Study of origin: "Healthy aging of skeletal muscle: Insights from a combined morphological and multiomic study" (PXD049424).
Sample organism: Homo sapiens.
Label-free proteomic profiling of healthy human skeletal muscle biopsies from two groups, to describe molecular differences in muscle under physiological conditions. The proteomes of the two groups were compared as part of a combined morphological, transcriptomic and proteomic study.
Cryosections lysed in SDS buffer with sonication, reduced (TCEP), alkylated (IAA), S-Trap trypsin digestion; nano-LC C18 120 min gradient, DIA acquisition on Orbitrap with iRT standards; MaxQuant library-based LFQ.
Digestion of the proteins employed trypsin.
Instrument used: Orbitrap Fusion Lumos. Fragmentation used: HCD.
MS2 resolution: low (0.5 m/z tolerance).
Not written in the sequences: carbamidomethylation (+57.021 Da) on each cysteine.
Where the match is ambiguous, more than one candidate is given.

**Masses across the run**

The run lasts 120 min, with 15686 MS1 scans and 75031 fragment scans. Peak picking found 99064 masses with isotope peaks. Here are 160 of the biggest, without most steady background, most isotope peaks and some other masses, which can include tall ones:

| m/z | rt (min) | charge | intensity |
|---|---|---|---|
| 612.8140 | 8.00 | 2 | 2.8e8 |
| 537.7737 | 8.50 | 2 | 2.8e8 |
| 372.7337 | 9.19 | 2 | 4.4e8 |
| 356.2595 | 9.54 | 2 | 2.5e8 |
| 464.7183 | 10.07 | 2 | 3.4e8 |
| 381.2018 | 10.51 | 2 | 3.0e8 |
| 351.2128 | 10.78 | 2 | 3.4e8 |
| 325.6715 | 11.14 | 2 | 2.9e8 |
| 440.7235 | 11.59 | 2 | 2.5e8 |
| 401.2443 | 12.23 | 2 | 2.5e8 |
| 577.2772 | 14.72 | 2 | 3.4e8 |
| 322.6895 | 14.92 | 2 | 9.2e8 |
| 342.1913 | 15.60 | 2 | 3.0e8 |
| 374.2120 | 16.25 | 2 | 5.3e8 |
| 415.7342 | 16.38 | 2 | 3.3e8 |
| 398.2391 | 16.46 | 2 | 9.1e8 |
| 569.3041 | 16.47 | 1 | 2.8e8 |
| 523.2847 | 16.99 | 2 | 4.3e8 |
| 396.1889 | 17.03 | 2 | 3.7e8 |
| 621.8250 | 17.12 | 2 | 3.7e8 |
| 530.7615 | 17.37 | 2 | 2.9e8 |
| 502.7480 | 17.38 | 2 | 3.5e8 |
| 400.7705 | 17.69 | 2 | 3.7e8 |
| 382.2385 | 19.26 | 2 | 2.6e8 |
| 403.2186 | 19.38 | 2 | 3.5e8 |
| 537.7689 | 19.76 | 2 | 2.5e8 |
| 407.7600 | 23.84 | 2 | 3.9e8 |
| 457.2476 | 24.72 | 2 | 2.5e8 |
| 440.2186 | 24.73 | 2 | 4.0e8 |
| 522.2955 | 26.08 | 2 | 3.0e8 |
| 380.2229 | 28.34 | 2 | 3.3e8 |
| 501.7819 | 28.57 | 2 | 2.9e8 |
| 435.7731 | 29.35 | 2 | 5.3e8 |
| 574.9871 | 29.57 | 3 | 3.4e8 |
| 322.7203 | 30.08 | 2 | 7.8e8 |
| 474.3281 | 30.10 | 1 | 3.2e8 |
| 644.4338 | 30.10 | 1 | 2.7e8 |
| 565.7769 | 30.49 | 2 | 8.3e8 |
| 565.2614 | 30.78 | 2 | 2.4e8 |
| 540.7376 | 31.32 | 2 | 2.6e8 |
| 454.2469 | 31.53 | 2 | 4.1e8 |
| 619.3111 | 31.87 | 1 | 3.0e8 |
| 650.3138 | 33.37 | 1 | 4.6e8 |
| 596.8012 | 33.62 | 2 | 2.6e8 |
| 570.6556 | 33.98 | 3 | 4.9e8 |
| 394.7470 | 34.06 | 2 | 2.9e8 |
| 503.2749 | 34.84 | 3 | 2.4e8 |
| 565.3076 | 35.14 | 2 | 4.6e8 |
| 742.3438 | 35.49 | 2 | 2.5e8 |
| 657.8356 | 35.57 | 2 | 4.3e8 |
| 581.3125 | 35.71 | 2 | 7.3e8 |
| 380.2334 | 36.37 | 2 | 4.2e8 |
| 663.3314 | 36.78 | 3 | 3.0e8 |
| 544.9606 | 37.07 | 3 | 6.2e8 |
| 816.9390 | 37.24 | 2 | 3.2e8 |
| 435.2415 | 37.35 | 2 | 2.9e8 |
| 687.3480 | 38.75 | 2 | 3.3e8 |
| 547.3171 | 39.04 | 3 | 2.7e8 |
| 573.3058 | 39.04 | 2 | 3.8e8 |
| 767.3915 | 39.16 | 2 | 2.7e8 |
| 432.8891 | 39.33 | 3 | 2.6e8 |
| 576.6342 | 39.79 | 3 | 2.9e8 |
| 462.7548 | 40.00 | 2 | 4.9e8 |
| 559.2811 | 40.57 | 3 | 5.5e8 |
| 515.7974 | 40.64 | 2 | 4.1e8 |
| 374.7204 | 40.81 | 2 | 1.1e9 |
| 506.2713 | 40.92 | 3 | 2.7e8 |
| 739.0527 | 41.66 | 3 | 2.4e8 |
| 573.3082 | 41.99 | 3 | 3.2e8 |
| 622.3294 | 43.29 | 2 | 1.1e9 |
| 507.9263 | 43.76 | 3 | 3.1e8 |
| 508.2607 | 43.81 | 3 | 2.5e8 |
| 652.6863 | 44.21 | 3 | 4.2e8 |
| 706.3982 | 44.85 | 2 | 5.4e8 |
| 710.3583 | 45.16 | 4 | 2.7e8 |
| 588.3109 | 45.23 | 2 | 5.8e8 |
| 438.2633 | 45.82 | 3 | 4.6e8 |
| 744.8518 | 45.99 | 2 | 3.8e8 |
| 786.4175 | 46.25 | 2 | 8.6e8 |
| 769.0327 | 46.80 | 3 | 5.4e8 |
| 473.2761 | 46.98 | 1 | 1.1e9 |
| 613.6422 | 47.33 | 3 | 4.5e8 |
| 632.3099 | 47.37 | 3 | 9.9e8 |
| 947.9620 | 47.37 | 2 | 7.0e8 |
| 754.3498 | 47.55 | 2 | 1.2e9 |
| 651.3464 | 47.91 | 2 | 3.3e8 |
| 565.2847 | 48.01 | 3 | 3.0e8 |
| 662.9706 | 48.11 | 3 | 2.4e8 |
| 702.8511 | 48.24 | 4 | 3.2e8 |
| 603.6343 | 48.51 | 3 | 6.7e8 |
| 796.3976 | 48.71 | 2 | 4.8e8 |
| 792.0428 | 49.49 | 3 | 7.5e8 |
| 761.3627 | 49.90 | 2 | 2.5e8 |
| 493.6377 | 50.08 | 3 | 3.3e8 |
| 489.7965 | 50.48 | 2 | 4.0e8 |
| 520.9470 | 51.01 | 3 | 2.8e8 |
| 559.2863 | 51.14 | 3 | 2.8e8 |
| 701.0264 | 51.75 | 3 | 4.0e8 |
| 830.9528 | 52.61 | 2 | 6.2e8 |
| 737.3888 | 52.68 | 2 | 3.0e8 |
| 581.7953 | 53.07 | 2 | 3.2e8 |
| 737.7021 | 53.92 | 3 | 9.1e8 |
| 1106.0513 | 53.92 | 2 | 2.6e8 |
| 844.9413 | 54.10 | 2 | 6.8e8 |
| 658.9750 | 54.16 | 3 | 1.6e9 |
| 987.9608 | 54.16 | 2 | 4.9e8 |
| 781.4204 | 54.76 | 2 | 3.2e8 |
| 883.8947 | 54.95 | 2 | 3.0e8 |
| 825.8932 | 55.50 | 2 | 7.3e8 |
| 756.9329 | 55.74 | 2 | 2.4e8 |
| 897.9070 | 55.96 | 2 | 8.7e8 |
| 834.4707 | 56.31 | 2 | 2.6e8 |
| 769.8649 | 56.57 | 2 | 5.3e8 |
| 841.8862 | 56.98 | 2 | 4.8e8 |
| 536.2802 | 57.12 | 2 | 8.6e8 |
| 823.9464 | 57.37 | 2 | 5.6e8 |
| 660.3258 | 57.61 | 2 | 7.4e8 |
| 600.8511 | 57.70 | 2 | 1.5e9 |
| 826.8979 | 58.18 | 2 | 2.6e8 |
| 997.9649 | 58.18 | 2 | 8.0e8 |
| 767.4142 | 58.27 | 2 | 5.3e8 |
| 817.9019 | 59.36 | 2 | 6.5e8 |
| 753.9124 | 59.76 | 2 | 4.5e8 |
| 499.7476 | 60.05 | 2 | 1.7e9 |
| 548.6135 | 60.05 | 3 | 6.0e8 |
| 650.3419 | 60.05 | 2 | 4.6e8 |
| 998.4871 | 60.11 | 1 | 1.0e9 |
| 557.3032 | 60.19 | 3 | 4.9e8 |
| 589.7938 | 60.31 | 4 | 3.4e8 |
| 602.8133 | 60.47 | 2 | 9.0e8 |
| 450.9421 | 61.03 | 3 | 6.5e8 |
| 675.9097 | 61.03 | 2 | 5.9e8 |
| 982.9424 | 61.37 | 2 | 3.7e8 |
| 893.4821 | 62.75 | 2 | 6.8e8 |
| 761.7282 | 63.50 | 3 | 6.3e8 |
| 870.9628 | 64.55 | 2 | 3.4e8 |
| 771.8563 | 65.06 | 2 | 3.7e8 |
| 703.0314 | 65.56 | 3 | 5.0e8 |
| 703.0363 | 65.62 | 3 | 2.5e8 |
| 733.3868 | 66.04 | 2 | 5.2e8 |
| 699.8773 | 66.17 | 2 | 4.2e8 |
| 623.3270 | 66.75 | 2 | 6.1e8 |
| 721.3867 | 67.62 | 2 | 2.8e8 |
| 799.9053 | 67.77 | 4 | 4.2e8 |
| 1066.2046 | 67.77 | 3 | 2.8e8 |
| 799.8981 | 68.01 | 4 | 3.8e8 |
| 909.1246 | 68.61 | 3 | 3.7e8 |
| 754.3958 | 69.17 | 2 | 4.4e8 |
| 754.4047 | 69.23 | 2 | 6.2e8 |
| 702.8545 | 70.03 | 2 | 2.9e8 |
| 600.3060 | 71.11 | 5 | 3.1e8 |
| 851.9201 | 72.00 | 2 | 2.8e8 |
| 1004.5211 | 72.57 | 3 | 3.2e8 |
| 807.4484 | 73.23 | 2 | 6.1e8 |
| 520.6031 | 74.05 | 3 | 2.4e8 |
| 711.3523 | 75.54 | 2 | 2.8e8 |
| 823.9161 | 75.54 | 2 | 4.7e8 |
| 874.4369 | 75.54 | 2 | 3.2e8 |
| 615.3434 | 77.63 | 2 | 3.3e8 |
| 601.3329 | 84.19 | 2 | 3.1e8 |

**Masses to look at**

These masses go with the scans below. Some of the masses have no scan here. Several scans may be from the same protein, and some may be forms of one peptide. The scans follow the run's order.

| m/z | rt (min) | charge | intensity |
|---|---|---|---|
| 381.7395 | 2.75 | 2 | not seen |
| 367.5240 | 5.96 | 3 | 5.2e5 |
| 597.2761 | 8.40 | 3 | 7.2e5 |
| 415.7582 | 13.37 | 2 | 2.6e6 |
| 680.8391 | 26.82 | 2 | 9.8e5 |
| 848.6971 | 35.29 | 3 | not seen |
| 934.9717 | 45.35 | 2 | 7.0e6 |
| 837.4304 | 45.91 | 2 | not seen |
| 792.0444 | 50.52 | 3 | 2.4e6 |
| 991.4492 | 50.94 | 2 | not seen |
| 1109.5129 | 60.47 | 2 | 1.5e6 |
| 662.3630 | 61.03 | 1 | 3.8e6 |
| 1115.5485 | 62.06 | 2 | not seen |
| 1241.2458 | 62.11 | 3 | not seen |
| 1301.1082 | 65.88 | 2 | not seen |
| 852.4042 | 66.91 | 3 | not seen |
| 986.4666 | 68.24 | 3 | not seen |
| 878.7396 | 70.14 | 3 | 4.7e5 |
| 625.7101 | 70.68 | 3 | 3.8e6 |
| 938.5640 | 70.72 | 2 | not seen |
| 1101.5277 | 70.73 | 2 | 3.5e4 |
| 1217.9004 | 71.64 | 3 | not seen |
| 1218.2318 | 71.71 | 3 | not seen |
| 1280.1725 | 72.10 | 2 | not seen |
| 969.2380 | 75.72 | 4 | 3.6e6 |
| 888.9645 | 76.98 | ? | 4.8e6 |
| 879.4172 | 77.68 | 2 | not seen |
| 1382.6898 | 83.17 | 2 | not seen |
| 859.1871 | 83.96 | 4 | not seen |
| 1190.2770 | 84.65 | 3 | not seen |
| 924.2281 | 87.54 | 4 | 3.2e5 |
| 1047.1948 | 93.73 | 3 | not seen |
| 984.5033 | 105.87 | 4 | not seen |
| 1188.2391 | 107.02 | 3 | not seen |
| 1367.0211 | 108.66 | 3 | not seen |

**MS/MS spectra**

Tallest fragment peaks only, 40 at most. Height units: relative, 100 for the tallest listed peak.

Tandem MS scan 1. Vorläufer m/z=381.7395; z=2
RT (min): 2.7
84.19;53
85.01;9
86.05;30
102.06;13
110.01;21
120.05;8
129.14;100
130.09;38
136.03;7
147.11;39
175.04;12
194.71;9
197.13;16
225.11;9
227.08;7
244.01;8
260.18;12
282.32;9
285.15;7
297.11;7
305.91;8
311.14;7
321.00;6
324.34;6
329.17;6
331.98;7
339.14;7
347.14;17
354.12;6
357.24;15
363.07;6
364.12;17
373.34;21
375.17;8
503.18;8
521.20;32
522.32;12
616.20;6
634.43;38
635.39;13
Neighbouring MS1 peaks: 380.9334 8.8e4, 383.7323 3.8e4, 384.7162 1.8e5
ID: KLSSSLK
Match confidence: firm, 99%
Ions assigned:
ion	m/z
imm. L/I	86.05
y1-H2O+	129.14
y1+	147.11
b2-NH3+	225.11
y2+	260.18
b3-H2O+	311.14
y3+	347.14
b5+	503.18
y5+	521.20
y5+ isotope	522.32
y6+	634.43
y6+ isotope	635.39

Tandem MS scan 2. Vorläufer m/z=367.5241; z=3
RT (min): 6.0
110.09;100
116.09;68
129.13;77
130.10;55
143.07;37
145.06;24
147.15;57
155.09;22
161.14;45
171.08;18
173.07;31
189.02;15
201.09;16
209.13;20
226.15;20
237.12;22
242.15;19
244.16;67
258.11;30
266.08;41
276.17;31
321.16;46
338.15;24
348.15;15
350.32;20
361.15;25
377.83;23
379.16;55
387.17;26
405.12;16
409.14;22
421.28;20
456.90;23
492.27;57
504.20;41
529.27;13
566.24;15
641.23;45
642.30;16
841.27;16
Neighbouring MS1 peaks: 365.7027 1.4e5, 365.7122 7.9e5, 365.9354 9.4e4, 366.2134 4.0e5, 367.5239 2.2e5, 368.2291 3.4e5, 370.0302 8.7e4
ID: STASLHVEEK
Match confidence: firm, 99%
Ions assigned:
ion	m/z
imm. H	110.09
y1-H2O+	129.13
y1+	147.15
a2+	161.14
b2-H2O+	171.08
b2+	189.02
b3-H2O+	242.15
y2-H2O+	258.11
y2+	276.17
y5++	321.16
y6++	377.83
y3-H2O+	387.17
y3+	405.12
y7++	421.28
y8++	456.90
y4+	504.20
y5+	641.23
y5+ isotope	642.30
y7+	841.27

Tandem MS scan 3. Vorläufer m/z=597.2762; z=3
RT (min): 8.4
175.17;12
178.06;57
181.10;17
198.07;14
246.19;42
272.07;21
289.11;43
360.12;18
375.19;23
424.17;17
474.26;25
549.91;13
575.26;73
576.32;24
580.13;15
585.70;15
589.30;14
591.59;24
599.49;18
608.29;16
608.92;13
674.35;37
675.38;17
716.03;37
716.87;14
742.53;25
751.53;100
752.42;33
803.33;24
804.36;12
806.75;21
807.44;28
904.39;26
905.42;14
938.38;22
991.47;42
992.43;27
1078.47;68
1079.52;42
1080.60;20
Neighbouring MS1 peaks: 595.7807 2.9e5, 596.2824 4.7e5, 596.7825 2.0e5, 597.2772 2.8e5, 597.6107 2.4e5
ID: CQAGSAHSSTEVTVEAR
Match confidence: firm, 99%
Ions assigned:
ion	m/z
y1+	175.17
y2+	246.19
b2-NH3+	272.07
b2+	289.11
b3+	360.12
y3+	375.19
y4+	474.26
b11-H2O++	549.91
y5+	575.26
y5+ isotope	576.32
parent-H2O+++	591.59
y11-H2O++ or b12-H2O++	599.49
y11++ or b12++	608.29
y6+	674.35
y6+ isotope	675.38
y14++	716.03
y15-H2O++	742.53
y15++	751.53
y7+	803.33
y7+ isotope	804.36
y8+	904.39
y8+ isotope	905.42
y9+	991.47
y9+ isotope	992.43
y10+	1078.47
y10+ isotope	1079.52

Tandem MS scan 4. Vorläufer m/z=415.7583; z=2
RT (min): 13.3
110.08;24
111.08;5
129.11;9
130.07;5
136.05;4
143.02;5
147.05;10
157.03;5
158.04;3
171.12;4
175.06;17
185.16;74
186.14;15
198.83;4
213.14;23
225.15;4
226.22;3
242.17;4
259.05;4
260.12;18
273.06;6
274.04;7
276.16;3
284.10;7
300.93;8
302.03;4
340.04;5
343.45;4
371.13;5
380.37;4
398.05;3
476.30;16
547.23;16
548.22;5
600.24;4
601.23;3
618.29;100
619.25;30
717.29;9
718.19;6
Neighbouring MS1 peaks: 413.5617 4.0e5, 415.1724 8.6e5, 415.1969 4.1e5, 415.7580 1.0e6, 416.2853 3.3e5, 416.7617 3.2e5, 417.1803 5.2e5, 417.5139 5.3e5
ID: LVAATVTR
Match confidence: firm, 99%
Ions assigned:
ion	m/z
y1-H2O+	157.03
y1+	175.06
a2+	185.16
b2+	213.14
y2-NH3+	259.05
y2+	276.16
b3+	284.10
y4+	476.30
y5+	547.23
y5+ isotope	548.22
y6-H2O+	600.24
y6+	618.29
y6+ isotope	619.25
y7+	717.29

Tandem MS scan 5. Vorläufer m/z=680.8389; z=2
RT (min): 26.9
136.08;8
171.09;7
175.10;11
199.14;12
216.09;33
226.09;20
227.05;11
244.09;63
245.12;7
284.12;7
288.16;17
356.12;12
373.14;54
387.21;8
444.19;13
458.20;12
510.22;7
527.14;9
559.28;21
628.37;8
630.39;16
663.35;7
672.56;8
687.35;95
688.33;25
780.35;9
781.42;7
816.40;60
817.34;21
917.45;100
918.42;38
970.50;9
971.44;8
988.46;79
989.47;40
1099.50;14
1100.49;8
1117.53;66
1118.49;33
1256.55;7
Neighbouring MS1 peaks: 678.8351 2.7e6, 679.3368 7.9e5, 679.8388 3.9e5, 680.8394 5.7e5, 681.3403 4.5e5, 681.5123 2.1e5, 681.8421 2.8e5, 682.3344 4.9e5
ID: NEEATEGATAVLR
Match confidence: firm, 99%
Ions assigned:
ion	m/z
y1+	175.10
a2+	216.09
b2-H2O+	226.09
b2+	244.09
y2+	288.16
b3-NH3+	356.12
b3+	373.14
y3+	387.21
b4+	444.19
y4+	458.20
b5-H2O+	527.14
y5+	559.28
y6+	630.39
parent-NH3++	672.56
y7+	687.35
y7+ isotope	688.33
y8+	816.40
y8+ isotope	817.34
y9+	917.45
y9+ isotope	918.42
y10-H2O+	970.50
y10+	988.46
y10+ isotope	989.47
y11-H2O+	1099.50
y11+	1117.53
y11+ isotope	1118.49

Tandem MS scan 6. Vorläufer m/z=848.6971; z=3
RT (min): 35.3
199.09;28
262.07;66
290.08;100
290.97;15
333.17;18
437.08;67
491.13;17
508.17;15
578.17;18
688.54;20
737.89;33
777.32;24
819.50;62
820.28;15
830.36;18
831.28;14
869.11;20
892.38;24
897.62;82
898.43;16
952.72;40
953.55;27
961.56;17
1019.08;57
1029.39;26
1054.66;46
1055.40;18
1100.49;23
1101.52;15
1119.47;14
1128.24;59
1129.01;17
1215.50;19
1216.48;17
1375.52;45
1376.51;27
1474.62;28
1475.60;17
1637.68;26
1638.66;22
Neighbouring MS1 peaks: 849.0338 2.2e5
ID: CEFADQGVYVCDAHDAQSSASVK
Match confidence: firm, 99%
Ions assigned:
ion	m/z
a2+	262.07
b2+	290.08
y3+	333.17
b3+	437.08
y5+	491.13
b4+	508.17
y6+	578.17
y13++	688.54
y14++	737.89
y8+	777.32
y15++	819.50
y16++	869.11
y9+	892.38
y17++	897.62
y18++	961.56
y19++	1019.08
y10+	1029.39
y20++	1054.66
y11+	1100.49
y11+ isotope	1101.52
y21-NH3++ or y21-H2O++	1119.47
y21++	1128.24
y12+	1215.50
y12+ isotope	1216.48
y13+	1375.52
y13+ isotope	1376.51
y14+	1474.62
y14+ isotope	1475.60
y15+	1637.68
y15+ isotope	1638.66

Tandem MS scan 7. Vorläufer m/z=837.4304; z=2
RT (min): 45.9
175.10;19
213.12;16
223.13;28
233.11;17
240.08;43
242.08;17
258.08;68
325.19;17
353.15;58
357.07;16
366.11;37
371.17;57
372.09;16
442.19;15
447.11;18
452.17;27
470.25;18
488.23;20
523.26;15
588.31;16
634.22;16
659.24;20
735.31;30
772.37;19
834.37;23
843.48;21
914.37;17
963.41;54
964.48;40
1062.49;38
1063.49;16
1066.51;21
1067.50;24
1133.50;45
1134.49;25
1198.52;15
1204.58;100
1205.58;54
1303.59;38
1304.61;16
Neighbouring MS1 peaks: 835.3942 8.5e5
ID: EQLVAAVEVTEQETK
Match confidence: firm, 99%
Ions assigned:
ion	m/z
b2-H2O+	240.08
b2+	258.08
b3-H2O+	353.15
b3+	371.17
b3+ isotope	372.09
a4+	442.19
b4-H2O+	452.17
b4+	470.25
y4-NH3+	488.23
b5-H2O+	523.26
y5+	634.22
y6+	735.31
y7+	834.37
y8+	963.41
y8+ isotope	964.48
y9+	1062.49
y9+ isotope	1063.49
y10+	1133.50
y10+ isotope	1134.49
y11+	1204.58
y11+ isotope	1205.58
y12+	1303.59
y12+ isotope	1304.61

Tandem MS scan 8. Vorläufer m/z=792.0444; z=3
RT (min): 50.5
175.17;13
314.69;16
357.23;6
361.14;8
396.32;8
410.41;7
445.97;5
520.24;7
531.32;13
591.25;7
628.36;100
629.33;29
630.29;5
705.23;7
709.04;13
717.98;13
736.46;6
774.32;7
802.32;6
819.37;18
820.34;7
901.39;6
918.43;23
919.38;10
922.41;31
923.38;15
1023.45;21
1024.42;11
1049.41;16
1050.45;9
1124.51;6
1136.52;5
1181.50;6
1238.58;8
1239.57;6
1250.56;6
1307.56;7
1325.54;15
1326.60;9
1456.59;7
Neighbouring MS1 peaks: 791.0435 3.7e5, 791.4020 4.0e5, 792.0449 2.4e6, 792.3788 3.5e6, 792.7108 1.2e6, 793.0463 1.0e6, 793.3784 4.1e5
ID: KDLYANNVMSGGTTMYPGIADR
Match confidence: firm, 99%
Ions assigned:
ion	m/z
y1+	175.17
y6++	314.69
b3+	357.23
y3+	361.14
y7++	396.32
b7++	410.41
b4+	520.24
y5+	531.32
y6+	628.36
y6+ isotope	629.33
b6+	705.23
b14-H2O++	717.98
y7-NH3+	774.32
b7-NH3+	802.32
b7+	819.37
b7+ isotope	820.34
b8-NH3+	901.39
b8+	918.43
b8+ isotope	919.38
y8+	922.41
y8+ isotope	923.38
y9+	1023.45
y9+ isotope	1024.42
b9+	1049.41
b9+ isotope	1050.45
y10+	1124.51
b10+	1136.52
y11+	1181.50
y12+	1238.58
y12+ isotope	1239.57
b12+	1250.56
y13-H2O+	1307.56
y13+	1325.54
y13+ isotope	1326.60
y14+	1456.59

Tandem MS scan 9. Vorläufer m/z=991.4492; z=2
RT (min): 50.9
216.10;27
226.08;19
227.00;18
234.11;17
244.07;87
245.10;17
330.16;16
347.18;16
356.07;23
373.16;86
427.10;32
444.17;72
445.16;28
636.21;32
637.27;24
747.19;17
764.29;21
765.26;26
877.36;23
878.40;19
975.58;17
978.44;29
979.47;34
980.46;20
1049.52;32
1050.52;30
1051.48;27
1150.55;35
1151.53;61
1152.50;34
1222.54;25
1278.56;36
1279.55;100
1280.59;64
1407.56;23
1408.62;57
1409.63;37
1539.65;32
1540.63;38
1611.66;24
ID: NEEAMEGATATLQCELSK
Match confidence: firm, 99%
Ions assigned:
ion	m/z
a2+	216.10
b2-H2O+	226.08
y2+	234.11
b2+	244.07
y3-NH3+	330.16
y3+	347.18
b3-NH3+	356.07
b3+	373.16
b4-NH3+	427.10
b4+	444.17
b4+ isotope	445.16
y5+	636.21
y6+	764.29
y7+	877.36
y8+	978.44
y9+	1049.52
y10+	1150.55
y12+	1278.56
y13+	1407.56

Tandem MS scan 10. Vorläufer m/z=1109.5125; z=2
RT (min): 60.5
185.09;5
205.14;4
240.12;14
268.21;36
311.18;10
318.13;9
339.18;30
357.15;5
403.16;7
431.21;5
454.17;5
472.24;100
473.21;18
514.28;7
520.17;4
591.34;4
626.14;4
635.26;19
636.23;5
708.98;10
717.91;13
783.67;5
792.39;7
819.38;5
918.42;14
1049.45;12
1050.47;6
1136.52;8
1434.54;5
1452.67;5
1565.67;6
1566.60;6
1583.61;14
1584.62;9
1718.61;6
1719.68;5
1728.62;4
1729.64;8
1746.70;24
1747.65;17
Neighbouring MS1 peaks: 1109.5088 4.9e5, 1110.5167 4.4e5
Against scan 8, the neutral mass is about 156.10 Da lighter. Shared peaks include that scan's b4+, b7+, b8+, b9+ and b10+. Shifted by that mass: scan 8's y3+ to 205.14 (y2+ here), y6+ to 472.24 (y5+ here).
ID: KDLYANNVMSGGTTMYPGIAD
Match confidence: firm, 99%
Ions assigned:
ion	m/z
y2+	205.14
y3+	318.13
b3-H2O+	339.18
y5-H2O+	454.17
y5+	472.24
y5+ isotope	473.21
b4+	520.17
b5+	591.34
y6+	635.26
y6+ isotope	636.23
b14-H2O++	717.91
b15++	792.39
b7+	819.38
b8+	918.42
b9+	1049.45
b9+ isotope	1050.47
b10+	1136.52
b14-H2O+	1434.54
b14+	1452.67
b15-H2O+	1565.67
b15+	1583.61
b15+ isotope	1584.62
b16-H2O+	1728.62
b16-NH3+	1729.64
b16+	1746.70
b16+ isotope	1747.65

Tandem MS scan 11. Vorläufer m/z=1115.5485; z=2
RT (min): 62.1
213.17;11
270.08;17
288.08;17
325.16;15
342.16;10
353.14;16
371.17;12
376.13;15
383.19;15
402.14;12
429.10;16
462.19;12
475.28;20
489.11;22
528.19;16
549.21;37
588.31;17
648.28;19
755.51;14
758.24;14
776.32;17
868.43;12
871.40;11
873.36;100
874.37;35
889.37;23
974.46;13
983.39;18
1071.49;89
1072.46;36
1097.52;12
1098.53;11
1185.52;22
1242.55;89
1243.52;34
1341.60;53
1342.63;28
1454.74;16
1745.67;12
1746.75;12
ID: DATLSCQIVGNPTPQVSWEK
Match confidence: firm, 99%
Ions assigned:
ion	m/z
b3-H2O+	270.08
b3+	288.08
b4-H2O+	383.19
y3+	462.19
y4+	549.21
y5+ or b6+	648.28
b7-H2O+	758.24
y6+ or b7+	776.32
b8-H2O+	871.40
y7+	873.36
y7+ isotope	874.37
b8+	889.37
y8+	974.46
y9+	1071.49
y9+ isotope	1072.46
y10+	1185.52
y11+	1242.55
y11+ isotope	1243.52
y12+	1341.60
y12+ isotope	1342.63
y13+	1454.74

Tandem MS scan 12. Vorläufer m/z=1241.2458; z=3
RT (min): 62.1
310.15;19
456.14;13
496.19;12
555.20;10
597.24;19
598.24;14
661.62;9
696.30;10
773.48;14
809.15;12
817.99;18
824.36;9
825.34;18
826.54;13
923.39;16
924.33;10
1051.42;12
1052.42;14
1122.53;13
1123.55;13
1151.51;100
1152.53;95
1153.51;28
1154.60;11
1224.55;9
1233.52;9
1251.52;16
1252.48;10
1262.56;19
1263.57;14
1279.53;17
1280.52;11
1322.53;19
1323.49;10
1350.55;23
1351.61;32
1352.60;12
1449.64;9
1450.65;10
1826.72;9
ID: EQSVHNEVQAEAGTTAMLSCEVAQPQTEVTWYK
Match confidence: firm, 99%
Ions assigned:
ion	m/z
y2+	310.15
y3+	496.19
y4+	597.24
b12++	661.62
y5+	696.30
b16-H2O++	817.99
b7+	824.36
y6+	825.34
b8+	923.39
b8+ isotope	924.33
b9+	1051.42
b10+	1122.53
y9+	1151.51
b11-H2O+	1233.52
b11+	1251.52
b11+ isotope	1252.48
y10-NH3+	1262.56
y10-NH3+ isotope	1263.57
y10+	1279.53
y10+ isotope	1280.52
b12+	1322.53
b12+ isotope	1323.49
y11+	1350.55
a13+	1351.61

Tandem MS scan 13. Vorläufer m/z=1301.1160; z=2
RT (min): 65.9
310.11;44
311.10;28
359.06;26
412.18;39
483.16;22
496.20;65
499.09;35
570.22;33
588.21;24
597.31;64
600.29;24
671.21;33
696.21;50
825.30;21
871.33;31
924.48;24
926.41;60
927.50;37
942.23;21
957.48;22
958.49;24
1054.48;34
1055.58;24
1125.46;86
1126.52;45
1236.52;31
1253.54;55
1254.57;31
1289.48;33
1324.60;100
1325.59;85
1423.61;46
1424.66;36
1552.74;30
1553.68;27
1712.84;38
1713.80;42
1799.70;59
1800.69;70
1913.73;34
ID: TEAGASATLSCEVAQAQTEVTWYK
Match confidence: firm, 99%
Ions assigned:
ion	m/z
y2+	310.11
b4+	359.06
b5-H2O+	412.18
y3+	496.20
b6-H2O+	499.09
b7-H2O+	570.22
b7+	588.21
y4+	597.31
b8-H2O+	671.21
y5+	696.21
y6+	825.30
b10-H2O+	871.33
y7+	926.41
y7+ isotope	927.50
y8+	1054.48
y8+ isotope	1055.58
y9+	1125.46
y9+ isotope	1126.52
y10-NH3+	1236.52
y10+	1253.54
y10+ isotope	1254.57
y11+	1324.60
y11+ isotope	1325.59
y12+	1423.61
y12+ isotope	1424.66
y13+	1552.74
y13+ isotope	1553.68
y14+	1712.84
y14+ isotope	1713.80
y15+	1799.70
y15+ isotope	1800.69

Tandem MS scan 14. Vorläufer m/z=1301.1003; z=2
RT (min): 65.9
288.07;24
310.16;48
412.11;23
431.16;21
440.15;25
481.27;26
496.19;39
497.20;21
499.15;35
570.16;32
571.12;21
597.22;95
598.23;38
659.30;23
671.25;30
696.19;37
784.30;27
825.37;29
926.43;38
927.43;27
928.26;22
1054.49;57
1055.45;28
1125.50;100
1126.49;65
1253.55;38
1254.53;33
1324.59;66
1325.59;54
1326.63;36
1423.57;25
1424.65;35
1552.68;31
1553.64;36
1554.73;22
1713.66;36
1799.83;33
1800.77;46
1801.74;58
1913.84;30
The same precursor as scan 13 and at about the same time. Shared peaks include that scan's y7+, y8+, y9+, y10+, y11+, y12+, y13+ and y15+.
ID: TEAGASATLSCEVAQAQTEVTWYK
Match confidence: good, 90%
Ions assigned:
ion	m/z
y2+	310.16
b5-H2O+	412.11
y3+	496.19
b6-H2O+	499.15
b7-H2O+	570.16
y4+	597.22
y4+ isotope	598.23
b8-H2O+	671.25
y5+	696.19
b9-H2O+	784.30
y6+	825.37
y7+	926.43
y7+ isotope	927.43
y8+	1054.49
y8+ isotope	1055.45
y9+	1125.50
y9+ isotope	1126.49
y10+	1253.55
y10+ isotope	1254.53
y11+	1324.59
y11+ isotope	1325.59
y12+	1423.57
y13+	1552.68
y13+ isotope	1553.64
y15+	1799.83

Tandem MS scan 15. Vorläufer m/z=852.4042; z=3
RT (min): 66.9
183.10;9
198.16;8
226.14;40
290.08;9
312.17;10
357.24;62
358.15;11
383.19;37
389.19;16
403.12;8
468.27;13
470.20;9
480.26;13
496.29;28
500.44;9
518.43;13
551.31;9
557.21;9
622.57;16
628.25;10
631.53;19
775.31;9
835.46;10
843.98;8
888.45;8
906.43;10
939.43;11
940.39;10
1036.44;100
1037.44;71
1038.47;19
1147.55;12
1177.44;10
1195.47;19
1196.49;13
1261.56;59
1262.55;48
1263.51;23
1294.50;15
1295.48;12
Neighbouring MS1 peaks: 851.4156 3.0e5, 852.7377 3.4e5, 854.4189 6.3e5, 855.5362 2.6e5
ID: EKESATFLCEVPQPSTEAAWFK
Match confidence: good, 90%
Ions assigned:
ion	m/z
y8++	470.20
y3+	480.26
y4+	551.31
b6-H2O+	628.25
y11++	631.53
b7-H2O+	775.31
y7-NH3+	835.46
b8-H2O+	888.45
b8+	906.43
y8+	939.43
y9+	1036.44
y9+ isotope	1037.44
y10-NH3+	1147.55
b10-H2O+	1177.44
b10+	1195.47
b10+ isotope	1196.49
y11+	1261.56
y11+ isotope	1262.55
b11+	1294.50
b11+ isotope	1295.48

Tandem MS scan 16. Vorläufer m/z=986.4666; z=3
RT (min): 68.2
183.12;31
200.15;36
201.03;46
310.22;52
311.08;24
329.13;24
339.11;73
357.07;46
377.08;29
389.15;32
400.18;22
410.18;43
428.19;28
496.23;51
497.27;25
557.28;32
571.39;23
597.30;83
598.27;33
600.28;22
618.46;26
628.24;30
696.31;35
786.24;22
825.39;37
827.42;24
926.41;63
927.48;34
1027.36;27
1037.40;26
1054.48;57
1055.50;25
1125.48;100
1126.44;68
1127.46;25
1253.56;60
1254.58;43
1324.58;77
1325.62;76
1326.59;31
ID: EVQAEAGTSATLSCEVAQAQTEVTWYK
Match confidence: firm, 99%
Ions assigned:
ion	m/z
a2+	201.03
y2+	310.22
a3+	329.13
b3-H2O+	339.11
b3+	357.07
a4+	400.18
b4-H2O+	410.18
b4+	428.19
y3+	496.23
b5+	557.28
y4+	597.30
y4+ isotope	598.27
a6+	600.28
b6+	628.24
y5+	696.31
b8+	786.24
y6+	825.39
y7+	926.41
y7+ isotope	927.48
b11-H2O+	1027.36
y8-NH3+	1037.40
y8+	1054.48
y8+ isotope	1055.50
y9+	1125.48
y9+ isotope	1126.44
y10+	1253.56
y10+ isotope	1254.58
y11+	1324.58
y11+ isotope	1325.62

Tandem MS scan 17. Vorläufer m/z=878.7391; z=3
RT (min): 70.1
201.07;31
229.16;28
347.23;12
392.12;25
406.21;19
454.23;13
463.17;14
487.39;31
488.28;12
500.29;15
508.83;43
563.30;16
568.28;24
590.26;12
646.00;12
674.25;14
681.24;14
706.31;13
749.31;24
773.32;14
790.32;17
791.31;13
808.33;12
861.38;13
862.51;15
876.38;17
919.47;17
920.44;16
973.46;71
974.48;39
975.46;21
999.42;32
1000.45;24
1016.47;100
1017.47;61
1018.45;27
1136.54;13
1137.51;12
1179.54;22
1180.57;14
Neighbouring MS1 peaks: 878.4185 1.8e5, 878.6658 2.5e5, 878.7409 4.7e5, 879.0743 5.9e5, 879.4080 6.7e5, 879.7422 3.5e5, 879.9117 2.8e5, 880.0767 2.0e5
ID: DLYANNVMSGGTTMYPGIADR(+0.98)MQK
Match confidence: good, 90%
Alternatives: DLYANNVMSGGTTMYPGIADRMQ(+0.98)K - speculative, 5%
Ions assigned (first sequence):
ion	m/z
a2+	201.07
b2+	229.16
b3+	392.12
y3+	406.21
b4+	463.17
y9++	508.83
y4+	563.30
y10++	590.26
b6-NH3+	674.25
y12++	706.31
y6+	749.31
b7-NH3+	773.32
b7+	790.32
y7+	862.51
y8+	919.47
y9-NH3+	999.42
y9-NH3+ isotope	1000.45
y9+	1016.47
y9+ isotope	1017.47
y10+	1179.54

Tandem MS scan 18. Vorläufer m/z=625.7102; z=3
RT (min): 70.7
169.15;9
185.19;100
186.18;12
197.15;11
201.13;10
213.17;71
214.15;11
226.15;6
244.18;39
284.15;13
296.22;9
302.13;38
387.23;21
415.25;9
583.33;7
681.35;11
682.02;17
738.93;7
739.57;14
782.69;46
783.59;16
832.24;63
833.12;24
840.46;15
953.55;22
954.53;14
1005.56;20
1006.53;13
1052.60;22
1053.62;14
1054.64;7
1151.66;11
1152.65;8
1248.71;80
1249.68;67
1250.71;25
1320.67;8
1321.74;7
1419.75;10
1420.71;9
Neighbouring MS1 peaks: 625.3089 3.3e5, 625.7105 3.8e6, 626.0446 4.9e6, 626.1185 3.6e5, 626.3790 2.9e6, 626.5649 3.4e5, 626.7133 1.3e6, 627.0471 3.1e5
ID: LVVSDIPVVLTRPLEPK
Match confidence: good, 90%
Ions assigned:
ion	m/z
a2+	185.19
b2+	213.17
y2-H2O+	226.15
y2+	244.18
a3+	284.15
y5+	583.33
y12++	681.35
y13++	738.93
y14++	782.69
y15++	832.24
y7+	840.46
y8+	953.55
y8+ isotope	954.53
y9+	1052.60
y9+ isotope	1053.62
y10+	1151.66
y10+ isotope	1152.65
y11+	1248.71
y11+ isotope	1249.68

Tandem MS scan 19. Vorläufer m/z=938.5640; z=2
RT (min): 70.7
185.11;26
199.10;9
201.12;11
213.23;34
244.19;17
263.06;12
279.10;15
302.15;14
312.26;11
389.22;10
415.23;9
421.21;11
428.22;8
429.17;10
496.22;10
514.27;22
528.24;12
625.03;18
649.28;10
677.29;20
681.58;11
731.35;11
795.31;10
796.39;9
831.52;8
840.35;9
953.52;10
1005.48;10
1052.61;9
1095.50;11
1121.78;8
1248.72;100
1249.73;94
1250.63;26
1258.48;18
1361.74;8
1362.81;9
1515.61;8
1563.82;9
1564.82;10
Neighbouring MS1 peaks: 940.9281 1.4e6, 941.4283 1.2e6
ID: LVVSDIPVVLTRPLEPK picked at isotope +1
Match confidence: tentative, 40%
Ions assigned:
ion	m/z
a2+	185.11
b2+	213.23
y2+	244.19
b3+	312.26
b5-H2O+	496.22
b5+	514.27
y11++	625.03
y12++	681.58
y7+	840.35
y8+	953.52
y9+	1052.61
y11+	1248.72
y11+ isotope	1249.73
y12+	1361.74
y14+	1563.82
y14+ isotope	1564.82

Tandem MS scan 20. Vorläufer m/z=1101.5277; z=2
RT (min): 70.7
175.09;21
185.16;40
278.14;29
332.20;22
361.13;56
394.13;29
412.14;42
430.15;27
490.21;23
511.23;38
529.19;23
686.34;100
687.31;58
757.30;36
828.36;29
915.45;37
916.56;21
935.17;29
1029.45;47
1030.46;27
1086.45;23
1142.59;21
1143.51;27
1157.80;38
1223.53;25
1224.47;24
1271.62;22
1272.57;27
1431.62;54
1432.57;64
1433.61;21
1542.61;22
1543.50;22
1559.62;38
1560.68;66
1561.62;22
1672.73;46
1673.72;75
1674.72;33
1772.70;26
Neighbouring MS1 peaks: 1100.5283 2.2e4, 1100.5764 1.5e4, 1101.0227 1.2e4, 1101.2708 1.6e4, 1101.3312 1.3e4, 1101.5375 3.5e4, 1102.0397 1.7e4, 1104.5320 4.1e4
ID: EGATAVLQ(+0.98)CELNSAAPVEWR
Match confidence: tentative, 55%
Alternatives: EGATAVLQCELN(+0.98)SAAPVEWR - speculative, 35%
Ions assigned (first sequence):
ion	m/z
y1+	175.09
y2+	361.13
b5-H2O+	412.14
b5+	430.15
y3+	490.21
b6-H2O+	511.23
b6+	529.19
y5+	686.34
y5+ isotope	687.31
y6+	757.30
y7+	828.36
y8+	915.45
y8+ isotope	916.56
y9+	1029.45
y9+ isotope	1030.46
y10+	1142.59
y11+	1271.62
y12+	1431.62
y13-H2O+	1542.61
y13-H2O+ isotope	1543.50
y13+	1560.68
y13+ isotope	1561.62
y14+	1673.72
y14+ isotope	1674.72
y15+	1772.70

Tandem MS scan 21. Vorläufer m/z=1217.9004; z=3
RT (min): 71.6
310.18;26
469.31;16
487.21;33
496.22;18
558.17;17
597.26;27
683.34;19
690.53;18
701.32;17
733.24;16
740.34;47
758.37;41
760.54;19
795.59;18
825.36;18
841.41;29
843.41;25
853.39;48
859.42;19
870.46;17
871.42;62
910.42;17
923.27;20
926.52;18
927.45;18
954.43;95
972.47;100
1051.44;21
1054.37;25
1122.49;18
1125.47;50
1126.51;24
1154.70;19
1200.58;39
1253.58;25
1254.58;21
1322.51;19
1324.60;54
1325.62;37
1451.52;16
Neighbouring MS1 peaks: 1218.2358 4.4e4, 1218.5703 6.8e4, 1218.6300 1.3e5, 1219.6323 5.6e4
ID: EQSVHNEVQAEAGASAMLSCEVAQAQTEVTWYK
Match confidence: firm, 99%
Ions assigned:
ion	m/z
y2+	310.18
y3+	496.22
y4+	597.26
b13++	690.53
y6+	825.36
b17++	870.46
b8+	923.27
y7+	926.52
b9+	1051.44
y8+	1054.37
b10+	1122.49
y9+	1125.47
y9+ isotope	1126.51
y10+	1253.58
y10+ isotope	1254.58
b12+	1322.51
y11+	1324.60
y11+ isotope	1325.62

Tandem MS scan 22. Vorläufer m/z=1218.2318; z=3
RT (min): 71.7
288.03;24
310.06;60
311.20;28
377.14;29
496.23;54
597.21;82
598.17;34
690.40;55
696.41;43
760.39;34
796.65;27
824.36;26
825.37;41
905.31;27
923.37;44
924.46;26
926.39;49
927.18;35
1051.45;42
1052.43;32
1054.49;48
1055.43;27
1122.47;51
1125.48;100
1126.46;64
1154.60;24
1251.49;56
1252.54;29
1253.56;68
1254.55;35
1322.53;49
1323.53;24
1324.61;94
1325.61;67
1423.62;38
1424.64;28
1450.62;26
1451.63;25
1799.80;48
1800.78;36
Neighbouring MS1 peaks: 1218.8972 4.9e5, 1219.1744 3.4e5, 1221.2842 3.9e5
ID: EQSVHNEVQAEAGASAMLSCEVAQAQTEVTWYK picked at isotope +1
Match confidence: good, 90%
Ions assigned:
ion	m/z
y2+	310.06
y3+	496.23
y4+	597.21
y4+ isotope	598.17
b13++	690.40
y5+	696.41
b16-NH3++	796.65
b7+	824.36
y6+	825.37
b8-H2O+	905.31
b8+	923.37
b8+ isotope	924.46
y7+	926.39
b9+	1051.45
b9+ isotope	1052.43
y8+	1054.49
y8+ isotope	1055.43
b10+	1122.47
y9+	1125.48
y9+ isotope	1126.46
b11+	1251.49
b11+ isotope	1252.54
y10+	1253.56
y10+ isotope	1254.55
b12+	1322.53
b12+ isotope	1323.53
y11+	1324.61
y11+ isotope	1325.61
y12+	1423.62
y12+ isotope	1424.64
b14+	1450.62
b14+ isotope	1451.63
y15+	1799.80
y15+ isotope	1800.78

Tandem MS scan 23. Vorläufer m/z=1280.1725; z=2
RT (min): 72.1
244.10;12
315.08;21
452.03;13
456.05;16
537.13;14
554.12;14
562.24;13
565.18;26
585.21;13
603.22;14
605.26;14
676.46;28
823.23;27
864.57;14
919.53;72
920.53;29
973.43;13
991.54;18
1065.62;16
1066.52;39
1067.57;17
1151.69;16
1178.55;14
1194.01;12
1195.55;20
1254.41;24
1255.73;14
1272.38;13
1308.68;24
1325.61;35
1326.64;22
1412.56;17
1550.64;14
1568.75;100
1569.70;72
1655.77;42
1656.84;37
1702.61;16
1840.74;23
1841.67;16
ID: VSALNSFGQSPYLEFPGTVHLAPK
Match confidence: good, 90%
Ions assigned:
ion	m/z
y2+	244.10
y3+	315.08
b6-H2O+	554.12
y5+	565.18
y9+	919.53
y9+ isotope	920.53
b10-H2O+	973.43
b10+	991.54
y10+	1066.52
y10+ isotope	1067.57
y21++	1151.69
y11-NH3+	1178.55
y11+	1195.55
y12+	1308.68
y14+	1568.75
y14+ isotope	1569.70
y15+	1655.77
y15+ isotope	1656.84
y17+	1840.74
y17+ isotope	1841.67

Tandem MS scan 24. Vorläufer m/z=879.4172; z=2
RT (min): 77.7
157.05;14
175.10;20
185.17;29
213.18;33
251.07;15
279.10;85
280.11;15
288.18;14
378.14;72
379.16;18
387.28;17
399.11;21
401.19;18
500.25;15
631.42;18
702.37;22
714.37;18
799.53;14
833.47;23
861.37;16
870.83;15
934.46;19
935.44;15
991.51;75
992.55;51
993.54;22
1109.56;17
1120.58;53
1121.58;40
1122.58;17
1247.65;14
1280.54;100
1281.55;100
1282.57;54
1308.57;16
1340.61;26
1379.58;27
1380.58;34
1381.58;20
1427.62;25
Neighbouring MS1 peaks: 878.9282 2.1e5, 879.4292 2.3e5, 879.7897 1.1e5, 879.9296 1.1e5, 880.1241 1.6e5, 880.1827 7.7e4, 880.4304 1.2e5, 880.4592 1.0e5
ID: unidentified

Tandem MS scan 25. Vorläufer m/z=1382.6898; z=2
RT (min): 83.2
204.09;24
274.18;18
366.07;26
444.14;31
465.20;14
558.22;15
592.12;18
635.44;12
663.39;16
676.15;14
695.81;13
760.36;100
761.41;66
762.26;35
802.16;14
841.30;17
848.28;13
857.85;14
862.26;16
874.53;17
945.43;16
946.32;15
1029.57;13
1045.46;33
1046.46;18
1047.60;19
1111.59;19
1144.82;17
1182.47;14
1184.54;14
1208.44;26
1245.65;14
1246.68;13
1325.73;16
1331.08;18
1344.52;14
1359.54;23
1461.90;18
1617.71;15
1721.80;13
ID: YSCSFGDQTTSATLTVTALPAQFIGK
Match confidence: good, 90%
Ions assigned:
ion	m/z
y2+	204.09
y5+	592.12
y6+	663.39
y7+	760.36
b8+	945.43
y10+	1045.46
y11+	1144.82
y12+	1245.65
y12+ isotope	1246.68
y16+	1617.71

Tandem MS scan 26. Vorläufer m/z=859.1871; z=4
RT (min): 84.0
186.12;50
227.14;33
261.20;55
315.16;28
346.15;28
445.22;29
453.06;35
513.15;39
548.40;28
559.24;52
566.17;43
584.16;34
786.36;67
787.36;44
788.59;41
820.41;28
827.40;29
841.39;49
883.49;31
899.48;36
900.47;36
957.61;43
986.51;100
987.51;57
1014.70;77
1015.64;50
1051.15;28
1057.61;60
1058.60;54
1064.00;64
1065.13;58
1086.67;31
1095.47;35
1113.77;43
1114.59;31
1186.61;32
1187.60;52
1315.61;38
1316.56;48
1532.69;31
ID: AENPLGAASAAAALVVDSDAADTASRPGTSTAALLAH
Match confidence: good, 90%
Ions assigned:
ion	m/z
y2+	227.14
b3+	315.16
y4+	453.06
b13++	548.40
y17++	820.41
y21++	1014.70
y22++	1064.00
b13+	1095.47
y23++	1113.77

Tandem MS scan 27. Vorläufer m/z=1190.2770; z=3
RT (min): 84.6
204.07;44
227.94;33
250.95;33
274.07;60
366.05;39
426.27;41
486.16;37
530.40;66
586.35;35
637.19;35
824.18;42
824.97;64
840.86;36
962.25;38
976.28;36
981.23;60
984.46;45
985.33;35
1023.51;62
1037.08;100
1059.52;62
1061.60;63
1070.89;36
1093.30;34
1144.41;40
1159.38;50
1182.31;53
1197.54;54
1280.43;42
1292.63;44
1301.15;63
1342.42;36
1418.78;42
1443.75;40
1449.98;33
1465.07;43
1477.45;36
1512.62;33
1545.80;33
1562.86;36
ID: LFDYFPKPYPNSEAARAANNGALPPDLSYIVR picked at isotope +2
Match confidence: tentative, 60%
Alternatives: LFDYFPKPYPNSEAARAANN(+0.98)GALPPDLSYIVR picked at isotope +1 - speculative, 25%
Ions assigned (first sequence):
ion	m/z
y2+	274.07
y9++	530.40
b9++	586.35
y5+	637.19
y8+	962.25
b17++	984.46
y9+	1059.52
y21++	1093.30
y24++	1280.43

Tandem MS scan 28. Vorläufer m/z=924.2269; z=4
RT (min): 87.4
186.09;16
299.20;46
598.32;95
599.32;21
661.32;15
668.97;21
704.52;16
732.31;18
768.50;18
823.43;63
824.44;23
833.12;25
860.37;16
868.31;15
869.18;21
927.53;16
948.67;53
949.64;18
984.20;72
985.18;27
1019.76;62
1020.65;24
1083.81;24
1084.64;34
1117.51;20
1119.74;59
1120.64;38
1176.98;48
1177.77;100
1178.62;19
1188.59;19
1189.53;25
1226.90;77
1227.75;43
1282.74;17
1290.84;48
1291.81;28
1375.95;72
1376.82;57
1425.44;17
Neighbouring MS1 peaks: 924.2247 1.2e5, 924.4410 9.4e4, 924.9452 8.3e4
ID: NAIGEAFAAVGLQVDAEAACAEQAPHFLLRPTSIR
Match confidence: firm, 99%
Ions assigned:
ion	m/z
b2+	186.09
b3+	299.20
y11++	668.97
y12++	704.52
y13++	768.50
y14++	833.12
b10-NH3+	927.53
y16++	948.67
y17++	984.20
y18++	1019.76
y19++	1083.81
y20++	1119.74
y21++	1176.98
y22++	1226.90
y23++	1290.84
y25++	1375.95
y26++	1425.44

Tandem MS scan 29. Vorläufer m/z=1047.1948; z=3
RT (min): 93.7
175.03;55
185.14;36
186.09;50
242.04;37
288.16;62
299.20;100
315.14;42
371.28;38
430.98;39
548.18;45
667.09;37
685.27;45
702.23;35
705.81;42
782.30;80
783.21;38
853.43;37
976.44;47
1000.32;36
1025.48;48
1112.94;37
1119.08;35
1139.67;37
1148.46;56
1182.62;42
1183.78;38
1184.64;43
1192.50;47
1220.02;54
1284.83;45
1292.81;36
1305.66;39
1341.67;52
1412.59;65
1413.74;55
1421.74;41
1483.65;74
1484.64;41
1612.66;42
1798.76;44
Compared with scan 28, the neutral mass is about 554.32 Da lighter. Recurring here: that scan's b2+ and b3+. Shifted by that mass, divided by the ion's charge: scan 28's y26++ to 1148.46 (y21++ here).
ID: NAIGEAFAAVGLQVDAEAACAEQAPHFLLR
Match confidence: firm, 99%
Ions assigned:
ion	m/z
y1+	175.03
b2+	186.09
y2+	288.16
b3+	299.20
y4+	548.18
y5+	685.27
y6+	782.30
y6+ isotope	783.21
y7+	853.43
y21++	1148.46
y24++	1292.81
b14+ or y11+	1341.67
y12+	1412.59
y12+ isotope	1413.74
y13+	1483.65
y13+ isotope	1484.64
y14+	1612.66
y16+ or b19+	1798.76

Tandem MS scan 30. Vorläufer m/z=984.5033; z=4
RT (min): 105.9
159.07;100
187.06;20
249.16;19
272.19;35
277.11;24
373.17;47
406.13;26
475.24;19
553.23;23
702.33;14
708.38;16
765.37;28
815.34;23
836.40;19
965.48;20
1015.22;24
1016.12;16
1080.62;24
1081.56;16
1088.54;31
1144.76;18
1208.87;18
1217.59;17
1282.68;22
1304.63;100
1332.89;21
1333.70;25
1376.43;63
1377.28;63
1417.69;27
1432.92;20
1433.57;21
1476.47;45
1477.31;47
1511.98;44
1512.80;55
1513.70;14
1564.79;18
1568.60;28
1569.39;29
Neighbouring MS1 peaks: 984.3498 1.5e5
ID: SVWIGGSILASLSTFQQMWITKQEYDEAGPSIVHR
Match confidence: firm, 99%
Ions assigned:
ion	m/z
imm. W	159.07
b2+	187.06
b5++	272.19
b3+	373.17
y6+	708.38
y7+	765.37
y8+	836.40
y9+	965.48
y17++	1015.22
y10+ or y18++	1080.62
y19++	1144.76
y20++	1208.87
y22++	1332.89
y23++	1376.43
y24++	1432.92
y25++	1476.47
y26++	1511.98
y27++	1568.60

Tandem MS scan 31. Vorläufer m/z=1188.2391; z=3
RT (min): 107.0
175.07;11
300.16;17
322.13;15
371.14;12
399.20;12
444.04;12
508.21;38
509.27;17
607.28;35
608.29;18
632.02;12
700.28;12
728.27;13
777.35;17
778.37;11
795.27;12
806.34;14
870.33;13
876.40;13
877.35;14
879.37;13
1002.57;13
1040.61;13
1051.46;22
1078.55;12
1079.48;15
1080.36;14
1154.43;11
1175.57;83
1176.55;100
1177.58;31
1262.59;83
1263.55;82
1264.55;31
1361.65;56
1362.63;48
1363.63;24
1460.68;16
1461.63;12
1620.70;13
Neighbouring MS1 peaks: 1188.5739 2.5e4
ID: FMSGLSTVVAEEGGEATFQCVVSPSDVAVVWFR picked at isotope +1
Match confidence: good, 90%
Ions assigned:
ion	m/z
y1+	175.07
y2+	322.13
y3+	508.21
y3+ isotope	509.27
y4+	607.28
y4+ isotope	608.29
y11++	632.02
y6+	777.35
a8+	795.27
b8-NH3+	806.34
y7+	876.40
b20++	1051.46
y9+	1078.55
y10+	1175.57
y11+	1262.59
y11+ isotope	1263.55
y12+	1361.65
y12+ isotope	1362.63
y13+	1460.68
y13+ isotope	1461.63
y14+ or b31++	1620.70

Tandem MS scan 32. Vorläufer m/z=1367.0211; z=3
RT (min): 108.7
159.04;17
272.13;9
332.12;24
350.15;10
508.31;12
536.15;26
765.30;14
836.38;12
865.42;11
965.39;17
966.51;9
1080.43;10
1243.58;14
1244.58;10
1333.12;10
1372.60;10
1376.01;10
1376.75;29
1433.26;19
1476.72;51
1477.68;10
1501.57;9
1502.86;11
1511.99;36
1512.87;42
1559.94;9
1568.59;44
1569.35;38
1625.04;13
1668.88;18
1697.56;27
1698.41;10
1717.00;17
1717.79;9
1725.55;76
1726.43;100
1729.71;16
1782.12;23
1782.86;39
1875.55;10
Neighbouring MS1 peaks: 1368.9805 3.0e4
ID: YSVWIGGSILASLSTFQ(+0.98)QMWITKQEYDEAGPSIVHR
Match confidence: tentative, 40%
Alternatives: YSVWIGGSILASLSTFQQ(+0.98)MWITKQEYDEAGPSIVHR - tentative, 40%; YSVWIGGSILASLSTFQQMWITKQ(+0.98)EYDEAGPSIVHR - speculative, 10%
Ions assigned (first sequence):
ion	m/z
imm. W	159.04
b3-H2O+	332.12
b3+	350.15
b4+	536.15
y7+	765.30
y8+	836.38
y15++	865.42
y9+	965.39
y9+ isotope	966.51
y10+	1080.43
y11+	1243.58
y11+ isotope	1244.58
y22++	1333.12
y12+	1372.60
y23++	1376.75
y24++	1433.26
y25++	1476.72
b26-H2O++ or b26-NH3++	1501.57
y26++	1511.99
y27++	1568.59
y28++	1625.04
y29++	1668.88
y30++	1697.56
y31-H2O++	1717.00
y31++	1725.55
y15+	1729.71
y32++	1782.86
y33++	1875.55

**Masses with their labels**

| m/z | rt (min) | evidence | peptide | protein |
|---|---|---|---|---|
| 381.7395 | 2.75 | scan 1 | KLSSSLK | OBSCN |
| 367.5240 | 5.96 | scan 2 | STASLHVEEK | OBSCN |
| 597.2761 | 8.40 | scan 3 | CQAGSAHSSTEVTVEAR | OBSCN |
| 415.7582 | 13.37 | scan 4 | LVAATVTR | OBSCN |
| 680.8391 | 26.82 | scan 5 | NEEATEGATAVLR | OBSCN |
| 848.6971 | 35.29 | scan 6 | CEFADQGVYVCDAHDAQSSASVK | OBSCN |
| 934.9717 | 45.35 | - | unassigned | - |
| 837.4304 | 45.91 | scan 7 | EQLVAAVEVTEQETK | a variant or close relative of OBSCN |
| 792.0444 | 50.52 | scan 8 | KDLYANNVMSGGTTMYPGIADR | ACTA1 |
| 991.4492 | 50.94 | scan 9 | NEEAMEGATATLQCELSK | a variant or close relative of OBSCN |
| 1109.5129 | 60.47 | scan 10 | KDLYANNVMSGGTTMYPGIAD | ACTA1 |
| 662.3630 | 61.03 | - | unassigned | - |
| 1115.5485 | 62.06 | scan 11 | DATLSCQIVGNPTPQVSWEK | OBSCN |
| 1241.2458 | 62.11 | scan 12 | EQSVHNEVQAEAGTTAMLSCEVAQPQTEVTWYK | OBSCN |
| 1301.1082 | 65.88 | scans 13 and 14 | TEAGASATLSCEVAQAQTEVTWYK | OBSCN |
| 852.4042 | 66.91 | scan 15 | EKESATFLCEVPQPSTEAAWFK | OBSCN |
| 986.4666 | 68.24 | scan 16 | EVQAEAGTSATLSCEVAQAQTEVTWYK | OBSCN |
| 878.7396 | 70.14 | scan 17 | DLYANNVMSGGTTMYPGIADR(+0.98)MQK (site uncertain) | ACTA1 |
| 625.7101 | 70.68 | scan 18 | LVVSDIPVVLTRPLEPK | OBSCN |
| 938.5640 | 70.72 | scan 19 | LVVSDIPVVLTRPLEPK picked at isotope +1 (only a guess) | OBSCN, if the peptide is right |
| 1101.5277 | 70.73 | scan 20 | EGATAVLQ(+0.98)CELNSAAPVEWR (site uncertain) | OBSCN |
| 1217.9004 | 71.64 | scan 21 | EQSVHNEVQAEAGASAMLSCEVAQAQTEVTWYK | OBSCN |
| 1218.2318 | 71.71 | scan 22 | EQSVHNEVQAEAGASAMLSCEVAQAQTEVTWYK picked at isotope +1 | OBSCN |
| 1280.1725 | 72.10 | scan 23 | VSALNSFGQSPYLEFPGTVHLAPK | OBSCN |
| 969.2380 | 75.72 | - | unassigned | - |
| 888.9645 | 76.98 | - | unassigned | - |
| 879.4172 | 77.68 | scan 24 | unassigned | - |
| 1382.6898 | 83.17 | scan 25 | YSCSFGDQTTSATLTVTALPAQFIGK | OBSCN |
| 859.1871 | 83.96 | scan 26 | AENPLGAASAAAALVVDSDAADTASRPGTSTAALLAH | OBSCN |
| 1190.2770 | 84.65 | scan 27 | LFDYFPKPYPNSEAARAANNGALPPDLSYIVR picked at isotope +2 (uncertain) | CYC1 |
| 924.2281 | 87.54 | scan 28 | NAIGEAFAAVGLQVDAEAACAEQAPHFLLRPTSIR | OBSCN |
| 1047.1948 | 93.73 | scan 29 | NAIGEAFAAVGLQVDAEAACAEQAPHFLLR | OBSCN |
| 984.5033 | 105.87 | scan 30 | SVWIGGSILASLSTFQQMWITKQEYDEAGPSIVHR | ACTA1 |
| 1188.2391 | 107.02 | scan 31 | FMSGLSTVVAEEGGEATFQCVVSPSDVAVVWFR picked at isotope +1 | OBSCN |
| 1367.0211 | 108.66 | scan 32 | YSVWIGGSILASLSTFQ(+0.98)QMWITKQEYDEAGPSIVHR (site uncertain) | ACTA1 |

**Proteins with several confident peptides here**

- Scans 1, 2, 3, 4, 5, 6, 7, 9, 11, 12, 13, 14, 15, 16, 18, 20, 21, 22, 23, 25, 26, 28, 29 and 31: 22 peptides of Obscurin (OBSCN, Q5VST9) or of its close relatives. Scan 19 may belong here too.
- Scans 8, 10, 17, 30 and 32: 5 peptides of Actin, alpha skeletal muscle (ACTA1, P68133). These scans cover residues 293-317 and 339-374 of its 377 residues.